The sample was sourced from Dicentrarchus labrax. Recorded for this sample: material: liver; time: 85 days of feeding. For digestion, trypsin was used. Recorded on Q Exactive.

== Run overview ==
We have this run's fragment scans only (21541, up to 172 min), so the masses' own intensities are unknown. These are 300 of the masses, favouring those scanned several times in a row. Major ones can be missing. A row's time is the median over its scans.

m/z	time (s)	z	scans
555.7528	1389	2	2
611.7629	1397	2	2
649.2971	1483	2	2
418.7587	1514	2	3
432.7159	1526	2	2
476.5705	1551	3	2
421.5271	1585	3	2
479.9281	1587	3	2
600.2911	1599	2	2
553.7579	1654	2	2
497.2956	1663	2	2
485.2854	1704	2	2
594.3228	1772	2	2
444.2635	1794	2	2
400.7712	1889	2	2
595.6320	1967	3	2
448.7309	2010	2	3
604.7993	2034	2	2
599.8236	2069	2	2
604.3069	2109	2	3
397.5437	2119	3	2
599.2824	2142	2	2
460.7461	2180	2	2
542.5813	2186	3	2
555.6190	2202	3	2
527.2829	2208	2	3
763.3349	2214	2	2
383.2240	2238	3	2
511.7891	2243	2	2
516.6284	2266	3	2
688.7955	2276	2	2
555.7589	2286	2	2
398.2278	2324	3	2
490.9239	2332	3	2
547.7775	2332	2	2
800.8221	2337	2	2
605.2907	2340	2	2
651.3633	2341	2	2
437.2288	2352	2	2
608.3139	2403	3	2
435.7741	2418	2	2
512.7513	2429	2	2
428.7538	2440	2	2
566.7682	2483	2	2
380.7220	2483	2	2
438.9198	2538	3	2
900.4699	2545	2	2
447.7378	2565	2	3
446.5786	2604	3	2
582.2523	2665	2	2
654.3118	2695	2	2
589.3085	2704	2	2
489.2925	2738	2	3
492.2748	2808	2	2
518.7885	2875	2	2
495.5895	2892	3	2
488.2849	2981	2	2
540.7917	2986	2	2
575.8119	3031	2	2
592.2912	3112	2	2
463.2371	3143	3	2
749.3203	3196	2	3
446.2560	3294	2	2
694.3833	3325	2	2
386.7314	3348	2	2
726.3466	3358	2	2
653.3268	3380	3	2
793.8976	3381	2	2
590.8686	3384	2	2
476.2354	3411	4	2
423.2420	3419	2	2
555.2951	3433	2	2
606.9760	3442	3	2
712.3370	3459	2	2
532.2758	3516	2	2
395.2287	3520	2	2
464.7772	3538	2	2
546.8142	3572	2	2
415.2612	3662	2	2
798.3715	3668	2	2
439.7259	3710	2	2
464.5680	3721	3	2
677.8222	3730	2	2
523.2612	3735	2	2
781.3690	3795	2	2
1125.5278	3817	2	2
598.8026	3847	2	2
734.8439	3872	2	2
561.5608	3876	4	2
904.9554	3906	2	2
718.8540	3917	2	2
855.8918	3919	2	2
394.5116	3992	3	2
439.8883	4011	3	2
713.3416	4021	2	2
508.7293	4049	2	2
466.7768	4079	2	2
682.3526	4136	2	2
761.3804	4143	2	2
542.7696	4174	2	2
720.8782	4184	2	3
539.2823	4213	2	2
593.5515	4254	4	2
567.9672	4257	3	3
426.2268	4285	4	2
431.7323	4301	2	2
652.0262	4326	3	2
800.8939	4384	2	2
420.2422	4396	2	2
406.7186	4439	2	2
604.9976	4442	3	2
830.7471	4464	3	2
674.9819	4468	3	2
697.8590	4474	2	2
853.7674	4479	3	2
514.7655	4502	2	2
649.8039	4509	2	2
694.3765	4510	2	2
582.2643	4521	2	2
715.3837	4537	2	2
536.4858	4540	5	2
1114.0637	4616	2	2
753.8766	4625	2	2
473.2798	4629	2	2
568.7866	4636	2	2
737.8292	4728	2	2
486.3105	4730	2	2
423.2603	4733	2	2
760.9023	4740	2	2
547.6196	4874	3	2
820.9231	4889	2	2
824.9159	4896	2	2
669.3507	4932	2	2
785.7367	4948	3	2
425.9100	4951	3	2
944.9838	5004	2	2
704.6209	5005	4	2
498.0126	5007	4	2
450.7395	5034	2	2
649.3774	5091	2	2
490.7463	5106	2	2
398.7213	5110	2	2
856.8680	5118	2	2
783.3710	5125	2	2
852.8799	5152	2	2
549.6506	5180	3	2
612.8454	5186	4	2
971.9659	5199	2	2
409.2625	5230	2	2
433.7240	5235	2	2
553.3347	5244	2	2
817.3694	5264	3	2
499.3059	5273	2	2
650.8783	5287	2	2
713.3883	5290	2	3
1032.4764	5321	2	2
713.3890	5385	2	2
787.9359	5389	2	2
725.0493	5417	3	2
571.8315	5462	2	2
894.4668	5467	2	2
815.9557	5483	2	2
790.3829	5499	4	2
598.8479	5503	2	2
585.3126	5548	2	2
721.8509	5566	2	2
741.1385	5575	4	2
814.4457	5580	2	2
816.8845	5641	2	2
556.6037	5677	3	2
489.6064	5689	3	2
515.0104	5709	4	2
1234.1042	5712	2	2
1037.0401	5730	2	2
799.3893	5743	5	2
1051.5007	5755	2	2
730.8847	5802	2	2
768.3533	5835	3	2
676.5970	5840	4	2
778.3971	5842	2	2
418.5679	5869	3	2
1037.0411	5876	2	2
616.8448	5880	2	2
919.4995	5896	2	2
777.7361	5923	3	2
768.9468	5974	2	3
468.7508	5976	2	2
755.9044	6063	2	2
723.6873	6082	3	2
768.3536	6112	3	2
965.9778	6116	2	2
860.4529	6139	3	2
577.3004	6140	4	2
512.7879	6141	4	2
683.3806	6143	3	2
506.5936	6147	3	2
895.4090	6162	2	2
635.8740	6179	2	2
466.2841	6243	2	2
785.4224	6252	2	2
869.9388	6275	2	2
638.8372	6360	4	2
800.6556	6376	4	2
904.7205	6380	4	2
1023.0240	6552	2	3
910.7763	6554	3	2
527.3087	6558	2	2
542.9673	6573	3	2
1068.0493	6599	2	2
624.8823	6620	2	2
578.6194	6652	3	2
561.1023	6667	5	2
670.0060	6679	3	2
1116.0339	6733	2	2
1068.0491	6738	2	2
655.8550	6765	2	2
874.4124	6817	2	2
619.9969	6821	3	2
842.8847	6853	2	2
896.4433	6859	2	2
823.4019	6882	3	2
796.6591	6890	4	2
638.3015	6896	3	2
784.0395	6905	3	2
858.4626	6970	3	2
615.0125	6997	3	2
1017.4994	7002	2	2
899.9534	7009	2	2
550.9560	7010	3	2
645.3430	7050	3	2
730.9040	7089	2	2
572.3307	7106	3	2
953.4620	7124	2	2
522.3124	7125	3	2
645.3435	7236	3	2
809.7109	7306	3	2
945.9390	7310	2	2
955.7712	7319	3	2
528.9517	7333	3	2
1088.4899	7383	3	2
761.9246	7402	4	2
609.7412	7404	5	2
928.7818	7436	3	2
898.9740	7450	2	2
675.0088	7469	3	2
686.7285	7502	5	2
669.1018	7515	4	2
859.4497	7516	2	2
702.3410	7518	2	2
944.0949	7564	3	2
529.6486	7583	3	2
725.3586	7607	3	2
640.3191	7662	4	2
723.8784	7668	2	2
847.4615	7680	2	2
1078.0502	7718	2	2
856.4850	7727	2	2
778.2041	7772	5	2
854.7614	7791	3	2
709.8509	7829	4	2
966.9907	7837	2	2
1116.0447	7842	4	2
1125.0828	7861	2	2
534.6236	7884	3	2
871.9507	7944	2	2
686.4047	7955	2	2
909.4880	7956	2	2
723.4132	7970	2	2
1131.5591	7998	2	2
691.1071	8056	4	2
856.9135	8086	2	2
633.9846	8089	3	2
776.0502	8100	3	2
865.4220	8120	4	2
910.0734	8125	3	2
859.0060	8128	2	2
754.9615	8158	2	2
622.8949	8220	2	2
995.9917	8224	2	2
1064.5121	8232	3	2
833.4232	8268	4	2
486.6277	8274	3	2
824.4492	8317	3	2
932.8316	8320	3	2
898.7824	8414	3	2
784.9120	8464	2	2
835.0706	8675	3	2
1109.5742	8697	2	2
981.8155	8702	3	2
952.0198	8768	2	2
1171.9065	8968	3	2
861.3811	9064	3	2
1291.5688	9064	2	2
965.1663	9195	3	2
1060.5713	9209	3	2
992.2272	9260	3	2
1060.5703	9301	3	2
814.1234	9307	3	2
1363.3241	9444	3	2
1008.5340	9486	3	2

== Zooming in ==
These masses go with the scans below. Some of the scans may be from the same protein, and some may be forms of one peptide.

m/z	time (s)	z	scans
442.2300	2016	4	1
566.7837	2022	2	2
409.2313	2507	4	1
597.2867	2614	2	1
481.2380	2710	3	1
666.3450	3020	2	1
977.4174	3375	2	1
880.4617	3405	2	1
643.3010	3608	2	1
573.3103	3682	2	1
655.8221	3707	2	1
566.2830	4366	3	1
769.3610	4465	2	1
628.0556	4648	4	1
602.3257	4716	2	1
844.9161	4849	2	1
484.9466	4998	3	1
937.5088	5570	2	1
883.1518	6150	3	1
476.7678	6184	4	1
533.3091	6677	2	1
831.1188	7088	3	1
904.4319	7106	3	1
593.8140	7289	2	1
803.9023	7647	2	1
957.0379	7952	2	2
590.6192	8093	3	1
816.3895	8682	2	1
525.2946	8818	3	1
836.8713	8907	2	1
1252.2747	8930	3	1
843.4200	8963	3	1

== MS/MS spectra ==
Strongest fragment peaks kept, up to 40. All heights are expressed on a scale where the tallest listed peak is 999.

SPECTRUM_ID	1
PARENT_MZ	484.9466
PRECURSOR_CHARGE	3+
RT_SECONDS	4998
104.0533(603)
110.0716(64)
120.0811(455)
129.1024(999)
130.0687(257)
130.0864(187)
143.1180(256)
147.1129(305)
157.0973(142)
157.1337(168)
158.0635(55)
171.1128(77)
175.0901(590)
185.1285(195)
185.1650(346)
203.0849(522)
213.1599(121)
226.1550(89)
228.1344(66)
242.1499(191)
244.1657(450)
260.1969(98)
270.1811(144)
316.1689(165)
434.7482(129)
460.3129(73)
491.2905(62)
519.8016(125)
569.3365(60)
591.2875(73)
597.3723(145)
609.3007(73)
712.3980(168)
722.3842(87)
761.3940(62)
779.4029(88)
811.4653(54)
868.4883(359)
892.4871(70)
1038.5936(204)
Peaks accounted for: 147.11: y(1); 260.20: y(2); 460.31: y(4); 597.37: y(5); 712.40: y(6); 811.47: y(7); 868.49: y(8); 434.75: y(8)^2; 491.29: y(9)^2; 1038.59: y(10); 519.80: y(10)^2; 569.34: y(11)^2; 203.08: b(2); 316.17: b(3); 129.10: y(1)-H2O; 130.09: y(1)-NH3; 175.09: a(2); 143.12: internal GL-CO; 157.10: internal VG; 157.13: internal AL-CO; 171.11: internal GL; 185.13: internal AL; 185.17: internal LV-CO; 213.16: internal LV; 228.13: internal GLG; 270.18: internal LVG; 104.05: Imm-M; 110.07: Imm-H
Candidates, best first:
1. MALVGLGVDHTVLK, probability 0.99
Protein: Ubiquinol-cytochrome c reductase core protein 2b (uqcrc2b, A0A8C4GX92)

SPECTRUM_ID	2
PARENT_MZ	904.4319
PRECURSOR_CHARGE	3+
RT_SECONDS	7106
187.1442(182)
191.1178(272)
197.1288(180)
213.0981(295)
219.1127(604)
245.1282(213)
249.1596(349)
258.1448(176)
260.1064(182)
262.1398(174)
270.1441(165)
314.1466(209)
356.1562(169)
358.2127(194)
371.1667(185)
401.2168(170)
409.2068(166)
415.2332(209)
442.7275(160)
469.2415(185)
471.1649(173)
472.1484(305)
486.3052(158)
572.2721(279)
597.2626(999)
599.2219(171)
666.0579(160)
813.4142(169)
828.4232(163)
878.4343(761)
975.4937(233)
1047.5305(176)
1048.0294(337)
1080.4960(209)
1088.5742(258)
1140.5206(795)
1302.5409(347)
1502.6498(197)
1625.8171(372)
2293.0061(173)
Peaks accounted for: 213.10: y(2); 314.15: y(3); 371.17: y(4); 597.26: y(6); 878.43: y(9); 1080.50: y(11); 219.11: b(2); 415.23: b(4)-H2O; 191.12: a(2)
Candidates, best first:
1. FAITVSFTC[+57.0215]DPAHAISDPALPEGTHG, probability 0.90
Protein: 2-oxoglutarate and iron dependent oxygenase domain containing 3 (ogfod3, E6ZGI8)

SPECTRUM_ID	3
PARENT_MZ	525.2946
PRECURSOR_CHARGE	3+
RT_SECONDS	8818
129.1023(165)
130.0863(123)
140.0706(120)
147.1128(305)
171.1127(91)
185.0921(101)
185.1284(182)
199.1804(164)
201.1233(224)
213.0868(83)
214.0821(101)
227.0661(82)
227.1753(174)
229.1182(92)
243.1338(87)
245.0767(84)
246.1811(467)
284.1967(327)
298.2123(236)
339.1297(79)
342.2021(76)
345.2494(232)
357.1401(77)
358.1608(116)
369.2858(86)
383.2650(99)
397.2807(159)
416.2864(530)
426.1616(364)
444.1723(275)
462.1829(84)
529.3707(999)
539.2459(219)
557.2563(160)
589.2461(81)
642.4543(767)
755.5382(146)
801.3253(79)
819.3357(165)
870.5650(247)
Peaks accounted for: 147.11: y(1); 246.18: y(2); 345.25: y(3); 416.29: y(4); 529.37: y(5); 642.45: y(6); 755.54: y(7); 870.57: y(8); 462.18: b(5); 819.34: b(8); 129.10: y(1)-H2O; 130.09: y(1)-NH3; 213.09: b(2)-H2O; 357.14: b(4)-H2O; 444.17: b(5)-H2O; 557.26: b(6)-H2O; 801.33: b(8)-H2O; 171.11: internal AV; 185.13: internal LA; 199.18: internal LL-CO; 201.12: internal SL; 227.07: internal ED-H2O; 227.18: internal LL; 229.12: internal DL; 243.13: internal LE; 245.08: internal ED; 284.20: internal LAV; 298.21: internal LLA; 342.20: internal DLL; 358.16: internal LED; 383.27: internal LAVV; 397.28: internal LLAV
Candidates, best first:
1. ETSGSLEDLLLAVVK, probability 0.99
Protein: Annexin (anxa5b, A0A8C4I3G3)

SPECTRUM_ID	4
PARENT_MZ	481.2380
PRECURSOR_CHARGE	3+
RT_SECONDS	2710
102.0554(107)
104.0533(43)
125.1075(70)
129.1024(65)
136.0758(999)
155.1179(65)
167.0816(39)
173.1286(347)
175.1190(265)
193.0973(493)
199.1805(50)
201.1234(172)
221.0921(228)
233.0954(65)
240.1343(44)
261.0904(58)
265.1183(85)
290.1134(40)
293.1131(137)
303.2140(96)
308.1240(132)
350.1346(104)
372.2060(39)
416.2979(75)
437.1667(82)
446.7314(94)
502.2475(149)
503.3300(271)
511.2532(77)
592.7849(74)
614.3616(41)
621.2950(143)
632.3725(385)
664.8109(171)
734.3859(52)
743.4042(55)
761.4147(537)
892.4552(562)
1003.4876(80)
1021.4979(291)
Peaks accounted for: 175.12: y(1); 303.21: y(2); 416.30: y(3); 503.33: y(4); 632.37: y(5); 761.41: y(6); 892.46: y(7); 446.73: y(7)^2; 1021.50: y(8); 511.25: y(8)^2; 592.78: y(9)^2; 621.30: y(10)^2; 664.81: y(11)^2; 201.12: b(2); 614.36: y(5)-H2O; 743.40: y(6)-H2O; 372.21: y(6)-H2O^2; 1003.49: y(8)-H2O; 502.25: y(8)-H2O^2; 240.13: b(3)-H2O; 173.13: a(2); 193.10: internal GY-CO; 221.09: internal GY; 233.10: internal EM-CO; 261.09: internal EM; 265.12: internal YE-CO; 290.11: internal SGY-H2O; 293.11: internal YE; 308.12: internal SGY; 350.13: internal GYE; 437.17: internal SGYE; 102.06: Imm-E; 104.05: Imm-M; 136.08: Imm-Y
Candidates, best first:
1. LSGYEMEESIKR, probability 0.99
Protein: Annexin (anxa5b, A0A8C4I3G3)

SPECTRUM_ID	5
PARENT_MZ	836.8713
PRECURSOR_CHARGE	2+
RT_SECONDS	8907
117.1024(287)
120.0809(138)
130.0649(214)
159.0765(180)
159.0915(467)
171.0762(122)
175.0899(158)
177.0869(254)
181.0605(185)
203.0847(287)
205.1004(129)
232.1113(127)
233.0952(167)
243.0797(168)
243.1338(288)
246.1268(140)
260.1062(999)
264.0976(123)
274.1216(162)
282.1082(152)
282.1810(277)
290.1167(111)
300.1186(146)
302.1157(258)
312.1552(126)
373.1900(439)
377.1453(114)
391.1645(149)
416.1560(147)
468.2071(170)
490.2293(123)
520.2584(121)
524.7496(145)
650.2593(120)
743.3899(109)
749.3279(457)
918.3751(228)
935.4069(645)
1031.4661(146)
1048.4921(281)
Peaks accounted for: none
Candidates, best first: not identified

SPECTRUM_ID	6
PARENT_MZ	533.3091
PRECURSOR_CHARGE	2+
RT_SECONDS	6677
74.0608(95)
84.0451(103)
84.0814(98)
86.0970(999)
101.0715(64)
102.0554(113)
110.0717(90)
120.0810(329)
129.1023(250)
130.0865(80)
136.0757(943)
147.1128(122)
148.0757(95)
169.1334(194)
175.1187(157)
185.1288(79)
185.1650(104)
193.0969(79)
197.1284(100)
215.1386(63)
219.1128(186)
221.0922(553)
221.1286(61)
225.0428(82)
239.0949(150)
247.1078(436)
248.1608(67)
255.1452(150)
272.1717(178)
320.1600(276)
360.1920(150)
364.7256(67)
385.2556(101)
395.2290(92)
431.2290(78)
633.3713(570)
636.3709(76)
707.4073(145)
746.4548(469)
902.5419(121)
Peaks accounted for: 175.12: y(1); 272.17: y(2); 385.26: y(3); 633.37: y(5); 746.45: y(6); 902.54: y(8); 221.09: b(2); 320.16: b(3); 255.15: y(2)-NH3; 364.73: y(6)-H2O^2; 193.10: a(2); 197.13: internal LT-H2O; 215.14: internal LT; 74.06: Imm-T; 86.10: Imm-L/I; 120.08: Imm-F; 136.08: Imm-Y
Candidates, best first:
1. YGVLTFLPR, probability 0.99
Protein: Phospholipid-transporting ATPase (atp8a2, A0A8C4EJH2)

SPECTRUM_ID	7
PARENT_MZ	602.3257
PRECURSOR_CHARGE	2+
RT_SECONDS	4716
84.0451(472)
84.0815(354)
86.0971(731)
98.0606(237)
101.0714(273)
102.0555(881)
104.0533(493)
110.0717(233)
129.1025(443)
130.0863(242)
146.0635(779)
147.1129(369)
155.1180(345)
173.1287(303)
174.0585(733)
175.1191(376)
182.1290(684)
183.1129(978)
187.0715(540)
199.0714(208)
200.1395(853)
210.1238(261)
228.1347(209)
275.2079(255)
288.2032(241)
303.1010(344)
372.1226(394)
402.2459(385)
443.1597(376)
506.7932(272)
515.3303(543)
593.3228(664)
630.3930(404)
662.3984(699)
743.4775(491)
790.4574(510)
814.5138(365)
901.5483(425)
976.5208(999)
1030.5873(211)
Peaks accounted for: 175.12: y(1); 288.20: y(2); 402.25: y(3); 515.33: y(4); 662.40: y(5); 790.46: y(6); 976.52: y(8); 228.13: b(2); 210.12: b(2)-H2O; 101.07: a(1); 200.14: a(2); 593.32: parent-H2O^2; 84.05: Imm-E-H2O; 86.10: Imm-L/I; 102.06: Imm-E
Candidates, best first:
1. QVGEQFLNIR, probability 0.99
Protein: Ubiquinol-cytochrome c reductase core protein 2b (uqcrc2b, A0A8C4GX92)

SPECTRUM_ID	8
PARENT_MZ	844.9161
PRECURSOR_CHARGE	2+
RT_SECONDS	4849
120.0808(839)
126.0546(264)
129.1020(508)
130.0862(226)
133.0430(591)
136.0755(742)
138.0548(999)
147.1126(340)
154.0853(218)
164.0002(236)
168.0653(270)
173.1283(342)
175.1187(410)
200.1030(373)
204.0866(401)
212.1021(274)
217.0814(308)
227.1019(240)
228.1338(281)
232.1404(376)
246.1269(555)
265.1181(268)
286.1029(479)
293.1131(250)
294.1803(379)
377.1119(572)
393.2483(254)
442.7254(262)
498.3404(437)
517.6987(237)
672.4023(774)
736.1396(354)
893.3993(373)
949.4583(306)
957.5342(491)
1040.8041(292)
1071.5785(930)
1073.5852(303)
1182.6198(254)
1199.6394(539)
Peaks accounted for: 175.12: y(1); 498.34: y(4); 672.40: y(6); 957.53: y(9); 1071.58: y(10); 1199.64: y(11); 217.08: b(2); 377.11: b(3); 1182.62: y(11)-NH3; 133.04: Imm-C(cam)
Candidates, best first:
1. SEC[+57.0215]LQNIGDSSPLIR, probability 0.99
Protein: Transportin-1 (tnpo1, A0A8C4H3T7)

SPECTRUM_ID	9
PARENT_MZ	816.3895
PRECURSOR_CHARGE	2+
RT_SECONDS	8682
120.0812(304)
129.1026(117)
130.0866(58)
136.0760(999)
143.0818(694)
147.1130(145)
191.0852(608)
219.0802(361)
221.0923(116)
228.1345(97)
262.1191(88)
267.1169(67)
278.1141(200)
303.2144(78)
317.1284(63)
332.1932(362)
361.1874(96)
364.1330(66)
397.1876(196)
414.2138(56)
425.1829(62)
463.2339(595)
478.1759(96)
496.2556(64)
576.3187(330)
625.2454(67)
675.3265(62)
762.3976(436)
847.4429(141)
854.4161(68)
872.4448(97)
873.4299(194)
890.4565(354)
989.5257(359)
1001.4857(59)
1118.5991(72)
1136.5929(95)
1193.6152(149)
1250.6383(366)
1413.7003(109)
Peaks accounted for: 147.11: y(1); 332.19: y(3); 463.23: y(4); 576.32: y(5); 762.40: y(6); 890.46: y(7); 989.53: y(8); 1136.59: y(9); 1193.62: y(10); 1250.64: y(11); 1413.70: y(12); 219.08: b(2); 129.10: y(1)-H2O; 130.09: y(1)-NH3; 873.43: y(7)-NH3; 364.13: b(3)-H2O; 478.18: b(5)-H2O; 625.25: b(6)-H2O; 191.09: a(2); 221.09: internal YG; 228.13: internal VQ; 262.12: internal GGF; 278.11: internal YGG; 317.13: internal MGQ; 361.19: internal GGFV; 414.21: internal VQW; 425.18: internal YGGF; 120.08: Imm-F; 136.08: Imm-Y
Candidates, best first:
1. SMYGGFVQWIMGQK, probability 0.99
Protein: Diphosphomevalonate decarboxylase (mvda, A0A8P4KAE7)

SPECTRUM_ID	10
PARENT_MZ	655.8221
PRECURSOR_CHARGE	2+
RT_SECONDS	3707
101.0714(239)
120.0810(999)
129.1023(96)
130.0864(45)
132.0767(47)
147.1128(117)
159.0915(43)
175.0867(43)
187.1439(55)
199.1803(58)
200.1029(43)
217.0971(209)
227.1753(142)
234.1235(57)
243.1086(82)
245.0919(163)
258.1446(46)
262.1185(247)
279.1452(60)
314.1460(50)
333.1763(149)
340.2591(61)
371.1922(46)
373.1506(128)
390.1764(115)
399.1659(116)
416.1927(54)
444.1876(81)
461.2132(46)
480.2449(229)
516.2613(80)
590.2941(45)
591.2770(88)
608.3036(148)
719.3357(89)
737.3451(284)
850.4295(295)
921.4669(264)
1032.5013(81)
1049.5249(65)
Peaks accounted for: 147.11: y(1); 333.18: y(3); 480.24: y(4); 608.30: y(5); 737.35: y(6); 850.43: y(7); 921.47: y(8); 1049.52: y(9); 262.12: b(2); 390.18: b(3); 461.21: b(4); 129.10: y(1)-H2O; 130.09: y(1)-NH3; 258.14: y(2)-H2O; 590.29: y(5)-H2O; 591.28: y(5)-NH3; 719.34: y(6)-H2O; 1032.50: y(9)-NH3; 516.26: y(9)-H2O^2; 245.09: b(2)-NH3; 373.15: b(3)-NH3; 444.19: b(4)-NH3; 234.12: a(2); 200.10: internal QA; 243.11: internal NQ; 314.15: internal NQA; 371.19: internal LEQ; 101.07: Imm-Q; 120.08: Imm-F
Candidates, best first:
1. FNQALEQFGEK, probability 0.99
Protein: 26S proteasome non-ATPase regulatory subunit 3 (psmd3, A0A8P4GKF3)

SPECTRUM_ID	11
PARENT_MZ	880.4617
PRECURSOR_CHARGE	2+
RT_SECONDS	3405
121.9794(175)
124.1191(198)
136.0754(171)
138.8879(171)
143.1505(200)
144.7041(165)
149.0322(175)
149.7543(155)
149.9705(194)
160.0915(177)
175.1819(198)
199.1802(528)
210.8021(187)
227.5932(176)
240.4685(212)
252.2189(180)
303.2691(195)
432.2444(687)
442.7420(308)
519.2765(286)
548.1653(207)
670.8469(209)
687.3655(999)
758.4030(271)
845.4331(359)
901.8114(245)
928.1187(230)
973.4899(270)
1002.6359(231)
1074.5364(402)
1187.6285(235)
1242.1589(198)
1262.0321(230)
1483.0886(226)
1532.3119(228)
Peaks accounted for: 432.24: y(4); 519.28: y(5); 687.37: y(7); 758.40: y(8); 845.43: y(9); 973.49: y(10); 1074.54: y(11); 1187.63: y(12); 199.18: a(2)
Candidates, best first:
1. ILDSGSLTQSAPASPTSK, probability 0.90
Protein: Regulatory-associated protein of mTOR (rptor, A0A8C4F5N0)

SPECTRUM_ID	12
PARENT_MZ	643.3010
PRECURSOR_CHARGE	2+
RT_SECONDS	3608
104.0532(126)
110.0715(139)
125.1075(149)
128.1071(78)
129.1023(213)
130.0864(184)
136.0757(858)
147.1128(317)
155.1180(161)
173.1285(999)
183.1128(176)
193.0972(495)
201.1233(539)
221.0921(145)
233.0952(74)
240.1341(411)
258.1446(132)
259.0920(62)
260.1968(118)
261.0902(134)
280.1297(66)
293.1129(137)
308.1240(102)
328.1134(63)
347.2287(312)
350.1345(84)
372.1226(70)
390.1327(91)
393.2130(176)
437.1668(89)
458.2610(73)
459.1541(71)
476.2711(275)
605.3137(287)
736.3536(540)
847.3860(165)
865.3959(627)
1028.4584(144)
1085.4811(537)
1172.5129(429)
Compared with scan 4, the neutral mass is about 156.10 Da lighter. Shared peaks include that scan's b(2). Moved by the same mass: that scan's y(2) to 147.11 (y(1) here), y(3) to 260.20 (y(2) here), y(4) to 347.23 (y(3) here), y(5) to 476.27 (y(4) here), y(6) to 605.31 (y(5) here).
Peaks accounted for: 147.11: y(1); 260.20: y(2); 347.23: y(3); 476.27: y(4); 605.31: y(5); 736.35: y(6); 865.40: y(7); 1028.46: y(8); 1085.48: y(9); 1172.51: y(10); 201.12: b(2); 258.14: b(3); 129.10: y(1)-H2O; 130.09: y(1)-NH3; 458.26: y(4)-H2O; 847.39: y(7)-H2O; 183.11: b(2)-H2O; 240.13: b(3)-H2O; 173.13: a(2); 193.10: internal GY-CO; 221.09: internal GY; 233.10: internal EM-CO; 259.09: internal EE; 261.09: internal EM; 293.11: internal YE; 308.12: internal SGY; 350.13: internal GYE; 372.12: internal EME-H2O; 390.13: internal EME; 437.17: internal SGYE; 104.05: Imm-M; 136.08: Imm-Y
Candidates, best first:
1. LSGYEMEESIK, probability 0.99
Protein: Annexin (anxa5b, A0A8C4I3G3)

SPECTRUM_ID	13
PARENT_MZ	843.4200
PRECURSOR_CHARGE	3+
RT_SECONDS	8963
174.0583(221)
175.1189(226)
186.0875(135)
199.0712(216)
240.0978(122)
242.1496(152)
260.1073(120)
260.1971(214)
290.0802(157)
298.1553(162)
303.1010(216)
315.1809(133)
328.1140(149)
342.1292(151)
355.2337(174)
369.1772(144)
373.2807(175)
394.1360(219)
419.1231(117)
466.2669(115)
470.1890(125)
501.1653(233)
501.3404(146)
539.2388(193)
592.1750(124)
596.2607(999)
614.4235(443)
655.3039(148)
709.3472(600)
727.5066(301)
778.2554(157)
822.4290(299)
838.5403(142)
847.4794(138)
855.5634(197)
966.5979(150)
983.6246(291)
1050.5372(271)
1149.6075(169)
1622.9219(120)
Peaks accounted for: 260.20: y(2); 373.28: y(3); 501.34: y(4); 614.42: y(5); 727.51: y(6); 855.56: y(7); 983.62: y(8); 1622.92: y(14); 174.06: b(1); 303.10: b(2); 592.18: b(4); 778.26: b(5); 838.54: y(7)-NH3; 966.60: y(8)-NH3; 342.13: internal PDE; 355.23: internal QIL; 419.12: internal EC[+57.0215]E; 470.19: internal PDEQ
Candidates, best first:
1. [+42.0106]-MEC[+57.0215]EWKPDEQGLQQILQLLK, probability 0.99
Protein: Transportin-1 (tnpo1, A0A8C4H3T7)

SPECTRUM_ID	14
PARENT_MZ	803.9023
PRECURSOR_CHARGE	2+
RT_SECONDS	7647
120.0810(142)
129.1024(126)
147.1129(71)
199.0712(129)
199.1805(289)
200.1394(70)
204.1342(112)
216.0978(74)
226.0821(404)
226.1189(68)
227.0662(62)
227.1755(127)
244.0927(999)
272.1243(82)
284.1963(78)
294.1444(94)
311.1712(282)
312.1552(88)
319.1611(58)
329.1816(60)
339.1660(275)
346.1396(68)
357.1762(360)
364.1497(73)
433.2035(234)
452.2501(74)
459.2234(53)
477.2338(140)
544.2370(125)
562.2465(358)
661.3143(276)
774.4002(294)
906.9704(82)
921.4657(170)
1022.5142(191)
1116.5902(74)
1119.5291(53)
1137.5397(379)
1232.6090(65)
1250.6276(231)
Peaks accounted for: 147.11: y(1); 204.13: y(2); 319.16: y(3); 433.20: y(4); 562.25: y(5); 661.31: y(6); 774.40: y(7); 921.47: y(8); 1022.51: y(9); 1137.54: y(10); 1250.63: y(11); 244.09: b(2); 357.18: b(3); 129.10: y(1)-H2O; 544.24: y(5)-H2O; 1119.53: y(10)-H2O; 1232.61: y(11)-H2O; 226.08: b(2)-H2O; 227.07: b(2)-NH3; 339.17: b(3)-H2O; 452.25: b(4)-H2O; 216.10: a(2); 329.18: a(3); 199.18: internal II-CO; 227.18: internal II; 346.14: internal DTF-H2O; 364.15: internal DTF; 477.23: internal IDTF; 120.08: Imm-F
Candidates, best first:
1. ENIIDTFLVENDGK, probability 0.99
Protein: Glycylpeptide N-tetradecanoyltransferase (nmt1a, A0A8C4HDV4)

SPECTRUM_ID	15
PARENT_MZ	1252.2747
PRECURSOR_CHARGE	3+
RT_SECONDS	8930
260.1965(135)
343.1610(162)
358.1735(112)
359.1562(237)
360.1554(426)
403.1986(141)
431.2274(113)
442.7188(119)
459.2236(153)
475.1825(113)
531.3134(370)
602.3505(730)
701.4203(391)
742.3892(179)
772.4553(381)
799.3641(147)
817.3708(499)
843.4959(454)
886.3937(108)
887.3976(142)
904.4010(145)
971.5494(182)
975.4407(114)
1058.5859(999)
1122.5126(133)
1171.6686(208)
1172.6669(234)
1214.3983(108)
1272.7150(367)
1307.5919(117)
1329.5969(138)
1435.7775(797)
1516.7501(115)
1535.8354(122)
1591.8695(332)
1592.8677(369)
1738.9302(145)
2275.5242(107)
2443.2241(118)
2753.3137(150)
Peaks accounted for: 260.20: y(2); 531.31: y(5); 602.35: y(6); 701.42: y(7); 772.46: y(8); 843.50: y(9); 971.55: y(10); 1058.59: y(11); 1171.67: y(12); 1272.72: y(13); 1435.78: y(14); 1591.87: y(16); 1738.93: y(17); 359.16: b(4); 817.37: b(8); 904.40: b(9); 975.44: b(10); 1122.51: b(11); 1307.59: b(13); 799.36: b(8)-H2O; 886.39: b(9)-H2O; 343.16: internal VAGD; 358.17: internal SQAA; 360.16: internal DPF; 459.22: internal PFDV; 475.18: internal DPFD; 1172.67: y(12) 13C; 1592.87: y(16) 13C
Candidates, best first:
1. ATADPFDVSAFNASYSDSGLFGVYTISQAAVAGDVIK, probability 0.99
Protein: Ubiquinol-cytochrome c reductase core protein 2b (uqcrc2b, A0A8C4GX92)

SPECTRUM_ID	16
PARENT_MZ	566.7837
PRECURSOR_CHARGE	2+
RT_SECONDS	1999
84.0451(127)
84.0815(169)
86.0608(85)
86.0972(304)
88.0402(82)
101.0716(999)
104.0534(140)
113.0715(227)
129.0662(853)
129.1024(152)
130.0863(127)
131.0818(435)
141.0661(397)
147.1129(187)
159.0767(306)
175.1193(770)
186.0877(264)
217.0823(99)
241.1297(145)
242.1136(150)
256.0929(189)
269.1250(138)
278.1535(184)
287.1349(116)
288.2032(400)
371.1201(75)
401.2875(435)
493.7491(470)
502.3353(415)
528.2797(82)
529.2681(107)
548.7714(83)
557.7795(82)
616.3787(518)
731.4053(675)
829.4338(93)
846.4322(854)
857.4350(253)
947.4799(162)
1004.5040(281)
Peaks accounted for: 175.12: y(1); 288.20: y(2); 401.29: y(3); 502.34: y(4); 616.38: y(5); 731.41: y(6); 846.43: y(7); 947.48: y(8); 1004.50: y(9); 129.07: b(2); 186.09: b(3); 287.13: b(4); 493.75: y(9)-H2O^2; 529.27: y(10)-H2O^2; 269.13: b(4)-H2O; 101.07: a(2); 557.78: parent-H2O^2; 131.08: internal GT-CO; 141.07: internal GT-H2O; 159.08: internal GT; 217.08: internal TD; 86.10: Imm-L/I; 88.04: Imm-D
Candidates, best first:
1. GAGTDDNTLIR, probability 0.99
Protein: Annexin (anxa5b, A0A8C4I3G3)

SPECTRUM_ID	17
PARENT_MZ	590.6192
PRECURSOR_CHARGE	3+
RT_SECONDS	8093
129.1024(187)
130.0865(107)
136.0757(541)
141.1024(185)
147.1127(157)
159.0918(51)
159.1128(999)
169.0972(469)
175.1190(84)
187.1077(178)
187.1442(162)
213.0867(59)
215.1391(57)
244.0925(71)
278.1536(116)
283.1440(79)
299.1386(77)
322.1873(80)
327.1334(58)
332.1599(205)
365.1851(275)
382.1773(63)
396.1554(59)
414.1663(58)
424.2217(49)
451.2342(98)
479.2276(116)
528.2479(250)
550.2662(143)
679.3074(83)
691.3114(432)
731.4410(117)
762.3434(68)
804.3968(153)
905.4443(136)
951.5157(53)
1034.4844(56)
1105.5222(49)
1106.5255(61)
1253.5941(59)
Peaks accounted for: 147.11: y(1); 365.19: y(3); 528.25: y(4); 691.31: y(5); 804.40: y(6); 905.44: y(7); 1034.48: y(8); 1105.52: y(9); 187.11: b(2); 129.10: y(1)-H2O; 130.09: y(1)-NH3; 169.10: b(2)-H2O; 159.11: a(2); 187.14: internal TL-CO; 215.14: internal TL; 299.14: internal YY-CO; 327.13: internal YY; 332.16: internal PAY; 382.18: internal AYF; 479.23: internal PAYF; 550.27: internal PAYFA; 679.31: internal PAYFAE; 136.08: Imm-Y; 1106.53: y(9) 13C
Candidates, best first:
1. SVPAYFAETLYYAM[+15.9949]K, probability 0.99
Protein: Annexin (anxa5b, A0A8C4I3G3)

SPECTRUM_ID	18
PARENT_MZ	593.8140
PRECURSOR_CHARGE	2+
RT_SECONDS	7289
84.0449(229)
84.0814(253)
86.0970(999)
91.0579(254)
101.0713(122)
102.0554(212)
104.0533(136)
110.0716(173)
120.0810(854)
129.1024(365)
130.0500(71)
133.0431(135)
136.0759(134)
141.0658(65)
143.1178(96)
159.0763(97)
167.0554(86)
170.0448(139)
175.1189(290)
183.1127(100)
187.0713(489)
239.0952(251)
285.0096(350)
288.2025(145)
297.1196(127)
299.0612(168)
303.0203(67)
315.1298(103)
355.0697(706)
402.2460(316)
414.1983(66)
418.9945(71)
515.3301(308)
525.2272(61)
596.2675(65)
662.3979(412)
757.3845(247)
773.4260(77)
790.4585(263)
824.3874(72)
Against scan 7, the neutral mass is about 17.02 Da lighter. Shared peaks include scan 7's y(1), y(2), y(3), y(4), y(5) and y(6).
Peaks accounted for: 175.12: y(1); 288.20: y(2); 402.25: y(3); 515.33: y(4); 662.40: y(5); 790.46: y(6); 525.23: b(5); 773.43: y(6)-NH3; 84.04: a(1); 183.11: a(2); 159.08: internal GE-CO; 187.07: internal GE; 297.12: internal GEQ-H2O; 315.13: internal GEQ; 414.20: internal VGEQ; 86.10: Imm-L/I; 101.07: Imm-Q; 102.06: Imm-E; 120.08: Imm-F
Candidates, best first:
1. [-17.0265]-QVGEQFLNIR, probability 0.99
Protein: Ubiquinol-cytochrome c reductase core protein 2b (uqcrc2b, A0A8C4GX92)

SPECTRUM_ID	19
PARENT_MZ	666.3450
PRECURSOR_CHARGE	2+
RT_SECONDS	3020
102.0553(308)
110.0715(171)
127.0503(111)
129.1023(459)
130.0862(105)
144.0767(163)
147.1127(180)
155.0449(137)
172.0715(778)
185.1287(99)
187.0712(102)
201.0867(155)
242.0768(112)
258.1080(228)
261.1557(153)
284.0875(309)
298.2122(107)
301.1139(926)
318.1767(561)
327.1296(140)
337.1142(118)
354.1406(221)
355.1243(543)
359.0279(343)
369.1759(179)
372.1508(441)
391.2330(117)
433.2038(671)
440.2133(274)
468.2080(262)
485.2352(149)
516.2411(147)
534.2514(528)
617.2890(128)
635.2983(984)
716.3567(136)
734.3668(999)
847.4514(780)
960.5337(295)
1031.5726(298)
Peaks accounted for: 147.11: y(1); 261.16: y(2); 318.18: y(3); 433.20: y(4); 534.25: y(5); 635.30: y(6); 734.37: y(7); 847.45: y(8); 960.53: y(9); 1031.57: y(10); 172.07: b(2); 301.11: b(3); 372.15: b(4); 485.24: b(5); 129.10: y(1)-H2O; 130.09: y(1)-NH3; 516.24: y(5)-H2O; 617.29: y(6)-H2O; 716.36: y(7)-H2O; 155.04: b(2)-NH3; 284.09: b(3)-NH3; 354.14: b(4)-H2O; 355.12: b(4)-NH3; 468.21: b(5)-NH3; 144.08: a(2); 185.13: internal AL; 187.07: internal GE; 201.09: internal EA; 258.11: internal GEA; 298.21: internal ALL; 102.06: Imm-E
Candidates, best first:
1. NGEALLVTTN[+0.9840]GNK, probability 0.99
Protein: 15-hydroxyprostaglandin dehydrogenase [NAD(+)] (LOC127363653, A0A8C4EY90)

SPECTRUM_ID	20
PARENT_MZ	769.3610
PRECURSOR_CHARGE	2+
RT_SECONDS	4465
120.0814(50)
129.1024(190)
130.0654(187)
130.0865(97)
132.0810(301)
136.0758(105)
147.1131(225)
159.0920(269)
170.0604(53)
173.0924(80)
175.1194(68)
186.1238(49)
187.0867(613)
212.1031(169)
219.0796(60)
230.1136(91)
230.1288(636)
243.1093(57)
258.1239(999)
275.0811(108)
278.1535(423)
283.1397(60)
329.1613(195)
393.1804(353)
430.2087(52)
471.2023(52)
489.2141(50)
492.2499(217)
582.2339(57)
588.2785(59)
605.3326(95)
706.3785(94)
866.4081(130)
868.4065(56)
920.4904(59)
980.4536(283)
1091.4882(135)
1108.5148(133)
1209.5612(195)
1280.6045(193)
Peaks accounted for: 147.11: y(1); 278.15: y(2); 393.18: y(3); 492.25: y(4); 605.33: y(5); 706.38: y(6); 866.41: y(7); 980.45: y(8); 1108.51: y(9); 1209.56: y(10); 1280.60: y(11); 258.12: b(2); 329.16: b(3); 430.21: b(4); 129.10: y(1)-H2O; 130.09: y(1)-NH3; 1091.49: y(9)-NH3; 230.13: a(2); 173.09: internal AT; 212.10: internal TQ-H2O; 230.11: internal TQ; 243.11: internal QN; 275.08: internal NC[+57.0215]; 489.21: internal NC[+57.0215]TL; 159.09: Imm-W
Candidates, best first:
1. AWATQNC[+57.0215]TLVDMK, probability 0.99
Protein: PurE domain-containing protein (paics, A0A8C4F1X2)

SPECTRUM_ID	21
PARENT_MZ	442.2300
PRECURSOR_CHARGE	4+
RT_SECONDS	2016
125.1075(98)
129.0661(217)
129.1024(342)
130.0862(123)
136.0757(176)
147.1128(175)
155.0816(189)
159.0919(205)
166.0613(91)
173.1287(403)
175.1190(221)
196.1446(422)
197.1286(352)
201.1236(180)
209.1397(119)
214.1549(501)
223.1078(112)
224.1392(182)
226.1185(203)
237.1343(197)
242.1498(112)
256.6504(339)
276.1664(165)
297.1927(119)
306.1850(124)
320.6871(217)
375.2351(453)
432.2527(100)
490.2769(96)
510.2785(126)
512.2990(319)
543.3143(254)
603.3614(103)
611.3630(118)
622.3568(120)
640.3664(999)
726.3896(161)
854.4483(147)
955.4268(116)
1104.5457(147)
Peaks accounted for: 175.12: y(1); 276.17: y(2); 375.24: y(3); 512.30: y(4); 256.65: y(4)^2; 611.36: y(5); 306.19: y(5)^2; 726.39: y(6); 854.45: y(7); 1104.55: y(9); 201.12: b(2); 173.13: a(2); 226.12: internal PGA; 136.08: Imm-Y
Candidates, best first:
1. LSPGAVHSYQDVHVTR, probability 0.99
Protein: Ubiquinol-cytochrome c reductase core protein 2b (uqcrc2b, A0A8C4GX92)

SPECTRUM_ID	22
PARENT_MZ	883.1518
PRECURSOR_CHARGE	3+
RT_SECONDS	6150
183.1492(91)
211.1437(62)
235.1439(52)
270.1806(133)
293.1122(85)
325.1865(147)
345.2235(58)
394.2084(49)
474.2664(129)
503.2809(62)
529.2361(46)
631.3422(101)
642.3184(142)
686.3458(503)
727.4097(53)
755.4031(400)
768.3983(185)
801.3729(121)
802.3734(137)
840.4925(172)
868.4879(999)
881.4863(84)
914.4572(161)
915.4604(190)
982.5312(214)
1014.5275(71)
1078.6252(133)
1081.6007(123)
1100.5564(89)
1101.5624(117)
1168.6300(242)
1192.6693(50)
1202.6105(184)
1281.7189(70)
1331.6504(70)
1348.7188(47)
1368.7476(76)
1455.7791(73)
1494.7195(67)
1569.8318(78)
Peaks accounted for: 503.28: y(4); 631.34: y(5); 768.40: y(6); 881.49: y(7); 982.53: y(8); 1081.60: y(9); 1168.63: y(10); 1281.72: y(11); 1368.75: y(12); 1455.78: y(13); 1569.83: y(14); 529.24: b(4); 642.32: b(5); 755.40: b(6); 868.49: b(7); 1078.63: b(9); 1192.67: b(10); 474.27: b(8)-H2O^2; 1348.72: b(12)-H2O; 727.41: a(6); 840.49: a(7); 183.15: internal LP-CO; 211.14: internal LP; 325.19: internal PIN
Candidates, best first:
1. RNEELILPINSSLSVTLHQDQLK, probability 0.99
Protein: Diphosphomevalonate decarboxylase (mvda, A0A8P4KAE7)

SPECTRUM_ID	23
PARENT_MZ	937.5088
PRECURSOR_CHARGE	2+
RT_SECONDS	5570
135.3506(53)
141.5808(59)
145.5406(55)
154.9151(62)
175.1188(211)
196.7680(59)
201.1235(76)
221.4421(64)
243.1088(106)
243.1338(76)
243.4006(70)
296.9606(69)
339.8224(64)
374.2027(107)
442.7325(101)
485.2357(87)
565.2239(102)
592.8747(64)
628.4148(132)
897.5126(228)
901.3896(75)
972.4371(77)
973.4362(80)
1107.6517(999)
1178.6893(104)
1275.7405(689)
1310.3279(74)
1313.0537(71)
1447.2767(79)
Peaks accounted for: 175.12: y(1); 628.41: y(5); 897.51: y(8); 1107.65: y(10); 1178.69: y(11); 1275.74: y(12); 243.13: b(2); 485.24: b(4); 243.11: internal NQ
Candidates, best first:
1. LENQNPAPLGPDQVLLR, probability 0.99
Protein: Phospholipid-transporting ATPase (atp8a2, A0A8C4EJH2)

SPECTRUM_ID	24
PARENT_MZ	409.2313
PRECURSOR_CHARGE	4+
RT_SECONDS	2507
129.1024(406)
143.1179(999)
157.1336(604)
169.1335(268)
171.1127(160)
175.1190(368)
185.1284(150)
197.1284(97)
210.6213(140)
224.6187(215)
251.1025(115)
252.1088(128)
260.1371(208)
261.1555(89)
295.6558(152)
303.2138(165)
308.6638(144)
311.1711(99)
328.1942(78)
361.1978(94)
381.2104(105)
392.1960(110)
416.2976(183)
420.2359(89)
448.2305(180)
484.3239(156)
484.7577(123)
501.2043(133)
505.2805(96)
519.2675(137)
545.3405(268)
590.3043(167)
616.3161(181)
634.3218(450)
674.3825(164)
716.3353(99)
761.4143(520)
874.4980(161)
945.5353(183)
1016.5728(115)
Peaks accounted for: 175.12: y(1); 303.21: y(2); 416.30: y(3); 545.34: y(4); 674.38: y(5); 761.41: y(6); 381.21: y(6)^2; 874.50: y(7); 945.54: y(8); 1016.57: y(9); 171.11: b(2); 143.12: a(2); 157.13: internal AL-CO; 169.13: internal PV-CO; 185.13: internal AL; 197.13: internal PV; 252.11: internal NH; 311.17: internal PVN; 448.23: internal PVNH; 519.27: internal PVNHA; 590.30: internal PVNHAA
Candidates, best first:
1. GLPVNHAALSEELKR, probability 0.99
Protein: Diphosphomevalonate decarboxylase (mvda, A0A8P4KAE7)

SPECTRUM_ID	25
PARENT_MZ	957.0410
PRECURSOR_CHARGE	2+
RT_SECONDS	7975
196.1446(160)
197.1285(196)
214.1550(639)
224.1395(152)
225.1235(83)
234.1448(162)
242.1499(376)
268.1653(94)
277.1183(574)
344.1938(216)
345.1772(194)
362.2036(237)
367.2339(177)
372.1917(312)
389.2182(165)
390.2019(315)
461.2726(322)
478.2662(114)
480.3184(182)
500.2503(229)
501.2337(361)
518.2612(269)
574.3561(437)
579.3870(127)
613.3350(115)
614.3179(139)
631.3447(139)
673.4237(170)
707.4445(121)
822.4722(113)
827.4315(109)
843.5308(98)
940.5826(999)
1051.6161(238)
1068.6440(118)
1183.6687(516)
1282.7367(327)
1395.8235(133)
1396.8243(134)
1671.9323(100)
Peaks accounted for: 234.14: y(2); 362.20: y(3); 461.27: y(4); 574.36: y(5); 673.42: y(6); 843.53: y(8); 940.58: y(9); 1068.64: y(10); 1183.67: y(11); 1282.74: y(12); 1395.82: y(13); 1671.93: y(15); 242.15: b(2); 389.22: b(3); 518.26: b(4); 631.34: b(5); 344.19: y(3)-H2O; 345.18: y(3)-NH3; 1051.62: y(10)-NH3; 224.14: b(2)-H2O; 225.12: b(2)-NH3; 372.19: b(3)-NH3; 500.25: b(4)-H2O; 501.23: b(4)-NH3; 613.34: b(5)-H2O; 614.32: b(5)-NH3; 827.43: b(7)-H2O; 214.16: a(2); 268.17: internal PGL; 277.12: internal FE; 367.23: internal PGLV; 390.20: internal IFE; 480.32: internal PGLVL; 579.39: internal PGLVLV; 1396.82: y(13) 13C
Candidates, best first:
1. QIFELVDQPGLVLVQSK, probability 0.99
Protein: PurE domain-containing protein (paics, A0A8C4F1X2)

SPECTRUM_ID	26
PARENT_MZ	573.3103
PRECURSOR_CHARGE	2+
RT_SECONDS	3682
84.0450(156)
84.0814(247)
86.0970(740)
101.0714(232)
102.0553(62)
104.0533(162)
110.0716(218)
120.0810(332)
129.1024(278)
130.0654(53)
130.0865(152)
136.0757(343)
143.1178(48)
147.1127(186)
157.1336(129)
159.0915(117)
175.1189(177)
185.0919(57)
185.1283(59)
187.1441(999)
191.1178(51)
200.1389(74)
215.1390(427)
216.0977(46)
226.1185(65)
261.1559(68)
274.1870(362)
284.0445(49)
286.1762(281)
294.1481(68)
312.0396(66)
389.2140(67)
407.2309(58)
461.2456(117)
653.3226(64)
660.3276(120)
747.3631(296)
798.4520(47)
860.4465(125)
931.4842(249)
Peaks accounted for: 175.12: y(1); 274.19: y(2); 389.21: y(3); 660.33: y(6); 747.36: y(7); 860.45: y(8); 931.48: y(9); 215.14: b(2); 286.18: b(3); 187.14: a(2); 157.13: internal IA-CO; 185.13: internal IA; 86.10: Imm-L/I
Candidates, best first:
1. TIALSGVDDVR, probability 0.99
Protein: Mitochondrial import inner membrane translocase subunit TIM50 (timm50, A0A8P4GIV9)

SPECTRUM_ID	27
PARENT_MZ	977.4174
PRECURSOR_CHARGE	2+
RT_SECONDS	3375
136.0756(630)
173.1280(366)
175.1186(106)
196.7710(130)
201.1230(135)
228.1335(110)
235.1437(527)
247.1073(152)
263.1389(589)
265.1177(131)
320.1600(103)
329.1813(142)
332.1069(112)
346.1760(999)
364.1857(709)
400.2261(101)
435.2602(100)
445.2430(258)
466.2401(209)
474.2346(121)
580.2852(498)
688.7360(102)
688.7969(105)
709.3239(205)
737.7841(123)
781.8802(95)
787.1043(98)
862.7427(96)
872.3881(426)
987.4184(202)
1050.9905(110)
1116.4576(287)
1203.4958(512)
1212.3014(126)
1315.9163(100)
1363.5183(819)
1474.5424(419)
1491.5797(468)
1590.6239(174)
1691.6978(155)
Peaks accounted for: 175.12: y(1); 466.24: y(3); 580.29: y(4); 709.32: y(5); 872.39: y(6); 987.42: y(7); 1116.46: y(8); 1203.50: y(9); 1363.52: y(10); 1491.58: y(11); 1691.70: y(13); 263.14: b(2); 364.19: b(3); 1474.54: y(11)-NH3; 737.78: y(11)-NH3^2; 346.18: b(3)-H2O; 445.24: b(4)-H2O; 235.14: a(2); 173.13: internal TV-CO; 201.12: internal TV; 228.13: internal VQ; 247.11: internal YT-H2O; 265.12: internal YT; 329.18: internal TVQ; 332.11: internal SED; 136.08: Imm-Y
Candidates, best first:
1. VYTVQC[+57.0215]SEDYENYQR, probability 0.99
Protein: 2-oxoglutarate and iron dependent oxygenase domain containing 3 (ogfod3, E6ZGI8)

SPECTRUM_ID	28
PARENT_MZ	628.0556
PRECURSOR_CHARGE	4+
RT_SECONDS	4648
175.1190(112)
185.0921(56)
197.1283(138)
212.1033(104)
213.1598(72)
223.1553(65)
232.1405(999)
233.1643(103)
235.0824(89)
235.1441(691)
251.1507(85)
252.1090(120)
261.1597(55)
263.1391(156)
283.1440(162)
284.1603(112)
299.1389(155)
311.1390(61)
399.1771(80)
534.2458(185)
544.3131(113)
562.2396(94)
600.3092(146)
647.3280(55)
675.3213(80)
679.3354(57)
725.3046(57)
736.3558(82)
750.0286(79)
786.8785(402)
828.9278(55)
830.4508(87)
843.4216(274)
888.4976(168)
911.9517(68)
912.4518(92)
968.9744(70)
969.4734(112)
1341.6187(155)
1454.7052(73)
Peaks accounted for: 175.12: y(1); 232.14: y(2); 600.31: y(6); 679.34: y(12)^2; 736.36: y(13)^2; 786.88: y(14)^2; 843.42: y(15)^2; 911.95: y(16)^2; 968.97: y(17)^2; 263.14: b(2); 235.14: a(2); 197.13: internal PV; 223.16: internal HI-CO; 251.15: internal HI; 252.11: internal NH; 283.14: internal YF-CO; 311.14: internal YF; 399.18: internal FNH; 562.24: internal YFNH; 912.45: y(16)^2 13C; 969.47: y(17)^2 13C
Candidates, best first:
1. VYYFNHITNASQWERPVGDGR, probability 0.99
Protein: Peptidyl-prolyl cis-trans isomerase (pin1, A0A8C4HFF3)

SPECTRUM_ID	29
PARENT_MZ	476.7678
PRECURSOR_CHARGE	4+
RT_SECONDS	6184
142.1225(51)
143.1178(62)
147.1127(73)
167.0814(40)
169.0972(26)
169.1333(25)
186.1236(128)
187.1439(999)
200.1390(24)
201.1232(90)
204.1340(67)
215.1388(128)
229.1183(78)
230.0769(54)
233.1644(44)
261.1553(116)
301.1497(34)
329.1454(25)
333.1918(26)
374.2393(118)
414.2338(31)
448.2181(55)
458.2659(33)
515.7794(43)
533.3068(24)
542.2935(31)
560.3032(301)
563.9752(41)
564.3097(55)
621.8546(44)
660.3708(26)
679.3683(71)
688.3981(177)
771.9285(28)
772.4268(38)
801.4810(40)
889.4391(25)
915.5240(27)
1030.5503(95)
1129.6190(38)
Peaks accounted for: 147.11: y(1); 204.13: y(2); 261.16: y(3); 374.24: y(4); 560.30: y(6); 688.40: y(7); 801.48: y(8); 915.52: y(9); 458.27: y(9)^2; 1030.55: y(10); 515.78: y(10)^2; 1129.62: y(11); 621.85: y(12)^2; 679.37: y(13)^2; 771.93: y(15)^2; 563.98: y(16)^3; 215.14: b(2); 186.12: y(2)-H2O; 542.29: y(6)-H2O; 187.14: a(2); 201.12: internal DL-CO; 229.12: internal DL; 230.08: internal DN; 301.15: internal GKD; 329.15: internal VDN; 333.19: internal FGK; 414.23: internal GKDL; 448.22: internal FGKD; 564.31: y(16)^3 13C; 772.43: y(15)^2 13C
Candidates, best first:
1. TLFGKDLVDNLKGELGGK, probability 0.99
Protein: Annexin (anxa5b, A0A8C4I3G3)

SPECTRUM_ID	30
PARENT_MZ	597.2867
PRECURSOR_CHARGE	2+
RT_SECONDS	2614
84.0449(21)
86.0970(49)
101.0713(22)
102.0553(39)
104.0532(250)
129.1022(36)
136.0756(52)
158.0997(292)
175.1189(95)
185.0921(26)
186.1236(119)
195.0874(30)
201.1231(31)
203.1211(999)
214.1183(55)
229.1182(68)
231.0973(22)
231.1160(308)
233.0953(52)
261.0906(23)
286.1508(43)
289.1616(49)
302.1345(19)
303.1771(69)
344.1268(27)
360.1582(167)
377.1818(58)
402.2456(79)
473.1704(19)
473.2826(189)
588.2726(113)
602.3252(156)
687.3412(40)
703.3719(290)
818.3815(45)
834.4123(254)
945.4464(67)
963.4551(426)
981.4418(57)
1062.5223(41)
Peaks accounted for: 175.12: y(1); 303.18: y(2); 402.25: y(3); 473.28: y(4); 602.33: y(5); 703.37: y(6); 834.41: y(7); 963.46: y(8); 1062.52: y(9); 231.12: b(2); 360.16: b(3); 286.15: y(2)-NH3; 945.45: y(8)-H2O; 203.12: a(2); 201.12: internal VE-CO; 229.12: internal VE; 231.10: internal TE; 233.10: internal MT; 261.09: internal EM; 302.13: internal TEA; 84.04: Imm-E-H2O; 101.07: Imm-Q; 102.06: Imm-E; 104.05: Imm-M
Candidates, best first:
1. MVEMTEAVQR, probability 0.99
Protein: Diphosphomevalonate decarboxylase (mvda, A0A8P4KAE7)

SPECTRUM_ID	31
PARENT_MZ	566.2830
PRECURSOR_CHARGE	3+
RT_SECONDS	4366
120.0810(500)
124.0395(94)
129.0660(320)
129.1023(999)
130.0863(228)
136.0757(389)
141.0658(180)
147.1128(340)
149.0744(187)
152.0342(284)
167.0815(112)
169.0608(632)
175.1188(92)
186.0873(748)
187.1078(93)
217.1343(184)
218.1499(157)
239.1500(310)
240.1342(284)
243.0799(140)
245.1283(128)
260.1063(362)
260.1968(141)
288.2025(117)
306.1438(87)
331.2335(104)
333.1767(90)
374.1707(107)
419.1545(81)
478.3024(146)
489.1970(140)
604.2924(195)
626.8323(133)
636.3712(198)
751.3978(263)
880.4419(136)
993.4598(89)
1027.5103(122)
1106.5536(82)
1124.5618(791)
Peaks accounted for: 147.11: y(1); 260.20: y(2); 331.23: y(3); 478.30: y(4); 636.37: y(6); 751.40: y(7); 880.44: y(8); 1027.51: y(9); 1124.56: y(10); 626.83: y(11)^2; 186.09: b(2); 129.10: y(1)-H2O; 130.09: y(1)-NH3; 1106.55: y(10)-H2O; 169.06: b(2)-NH3; 217.13: internal PF-CO; 245.13: internal PF; 260.11: internal QM; 306.14: internal ASF; 374.17: internal PFE; 489.20: internal PFED; 120.08: Imm-F
Candidates, best first:
1. GQMQKPFEDASFALK, probability 0.99
Protein: Peptidyl-prolyl cis-trans isomerase (pin1, A0A8C4HFF3)

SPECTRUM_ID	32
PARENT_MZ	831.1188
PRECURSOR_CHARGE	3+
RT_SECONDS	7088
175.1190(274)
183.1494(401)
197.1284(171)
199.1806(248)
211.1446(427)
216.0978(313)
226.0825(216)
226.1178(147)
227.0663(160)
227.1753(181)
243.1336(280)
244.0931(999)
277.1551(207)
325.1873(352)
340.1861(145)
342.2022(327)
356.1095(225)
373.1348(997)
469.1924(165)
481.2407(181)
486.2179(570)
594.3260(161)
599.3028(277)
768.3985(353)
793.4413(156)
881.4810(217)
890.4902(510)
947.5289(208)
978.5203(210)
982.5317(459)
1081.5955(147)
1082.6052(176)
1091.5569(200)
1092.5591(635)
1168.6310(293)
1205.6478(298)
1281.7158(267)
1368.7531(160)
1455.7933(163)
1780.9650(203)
Compared with scan 22, this peptide measures about 156.10 Da lighter. Recurring here: that scan's y(6), y(7), y(8), y(9), y(10), y(11), y(12) and y(13). Shifted by that mass: that scan's b(4) to 373.13 (b(3) here), b(5) to 486.22 (b(4) here), b(6) to 599.30 (b(5) here).
Peaks accounted for: 768.40: y(6); 881.48: y(7); 982.53: y(8); 1081.60: y(9); 1168.63: y(10); 1281.72: y(11); 1368.75: y(12); 1455.79: y(13); 890.49: y(16)^2; 244.09: b(2); 373.13: b(3); 486.22: b(4); 599.30: b(5); 226.08: b(2)-H2O; 227.07: b(2)-NH3; 356.11: b(3)-NH3; 469.19: b(4)-NH3; 216.10: a(2); 183.15: internal LP-CO; 199.18: internal LI-CO; 211.14: internal LP; 227.18: internal LI; 243.13: internal EL; 325.19: internal PIN; 1082.61: y(9) 13C
Candidates, best first:
1. NEELILPINSSLSVTLHQDQLK, probability 0.99
Protein: Diphosphomevalonate decarboxylase (mvda, A0A8P4KAE7)

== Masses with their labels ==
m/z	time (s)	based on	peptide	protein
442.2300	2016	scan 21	LSPGAVHSYQDVHVTR	uqcrc2b
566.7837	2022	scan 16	GAGTDDNTLIR	anxa5b
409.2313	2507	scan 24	GLPVNHAALSEELKR	mvda
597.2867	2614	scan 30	MVEMTEAVQR	mvda
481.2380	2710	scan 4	LSGYEMEESIKR	anxa5b
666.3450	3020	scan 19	NGEALLVTTN[+0.9840]GNK	15-hydroxyprostaglandin dehydrogenase [NAD(+)] (A0A8C4EY90)
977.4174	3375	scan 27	VYTVQC[+57.0215]SEDYENYQR	ogfod3
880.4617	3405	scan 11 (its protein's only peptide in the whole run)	ILDSGSLTQSAPASPTSK	rptor (rests on one peptide)
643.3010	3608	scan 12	LSGYEMEESIK	anxa5b
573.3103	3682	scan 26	TIALSGVDDVR	timm50
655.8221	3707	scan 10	FNQALEQFGEK	psmd3
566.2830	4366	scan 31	GQMQKPFEDASFALK	pin1
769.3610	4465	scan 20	AWATQNC[+57.0215]TLVDMK	paics
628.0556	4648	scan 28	VYYFNHITNASQWERPVGDGR	pin1
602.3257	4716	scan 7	QVGEQFLNIR	uqcrc2b
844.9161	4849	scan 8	SEC[+57.0215]LQNIGDSSPLIR	tnpo1
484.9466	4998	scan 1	MALVGLGVDHTVLK	uqcrc2b
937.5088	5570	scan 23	LENQNPAPLGPDQVLLR	atp8a2
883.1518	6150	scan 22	RNEELILPINSSLSVTLHQDQLK	mvda
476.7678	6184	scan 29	TLFGKDLVDNLKGELGGK	anxa5b
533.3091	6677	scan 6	YGVLTFLPR	atp8a2
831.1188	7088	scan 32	NEELILPINSSLSVTLHQDQLK	mvda
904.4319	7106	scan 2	FAITVSFTC[+57.0215]DPAHAISDPALPEGTHG	ogfod3
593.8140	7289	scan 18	[-17.0265]-QVGEQFLNIR	uqcrc2b
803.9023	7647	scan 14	ENIIDTFLVENDGK	nmt1a
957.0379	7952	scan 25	QIFELVDQPGLVLVQSK	paics
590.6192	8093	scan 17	SVPAYFAETLYYAM[+15.9949]K	anxa5b
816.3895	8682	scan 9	SMYGGFVQWIMGQK	mvda
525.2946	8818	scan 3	ETSGSLEDLLLAVVK	anxa5b
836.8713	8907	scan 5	unknown	-
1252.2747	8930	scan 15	ATADPFDVSAFNASYSDSGLFGVYTISQAAVAGDVIK	uqcrc2b
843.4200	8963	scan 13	[+42.0106]-MEC[+57.0215]EWKPDEQGLQQILQLLK	tnpo1

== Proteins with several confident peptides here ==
- Scans 1, 7, 15, 18 and 21: 4 peptides of Ubiquinol-cytochrome c reductase core protein 2b (uqcrc2b, A0A8C4GX92). These scans cover residues 33-48, 224-247 and 322-358 of its 459 residues.
- Scans 2 and 27: 2 peptides of 2-oxoglutarate and iron dependent oxygenase domain containing 3 (ogfod3, E6ZGI8). These scans cover residues 82-96 and 296-321 of its 321 residues.
- Scans 3, 4, 12, 16, 17 and 29: 6 peptides of Annexin (anxa5b, A0A8C4I3G3). These scans cover residues 57-74, 212-238 and 242-267 of its 317 residues.
- Scans 6 and 23: 2 peptides of Phospholipid-transporting ATPase (atp8a2, A0A8C4EJH2). These scans cover residues 78-86 and 256-272 of its 1188 residues.
- Scans 8 and 13: 2 peptides of Transportin-1 (tnpo1, A0A8C4H3T7). These scans cover residues 1-20 and 93-107 of its 896 residues.
- Scans 9, 22, 24, 30 and 32: 5 peptides of Diphosphomevalonate decarboxylase (mvda, A0A8P4KAE7). These scans cover residues 33-55, 168-181, 243-252 and 348-362 of its 406 residues.
- Scans 20 and 25: 2 peptides of PurE domain-containing protein (paics, A0A8C4F1X2). These scans cover residues 620-636 and 779-791 of its 1025 residues.
- Scans 28 and 31: 2 peptides of Peptidyl-prolyl cis-trans isomerase (pin1, A0A8C4HFF3). These scans cover residues 22-42 and 121-135 of its 156 residues.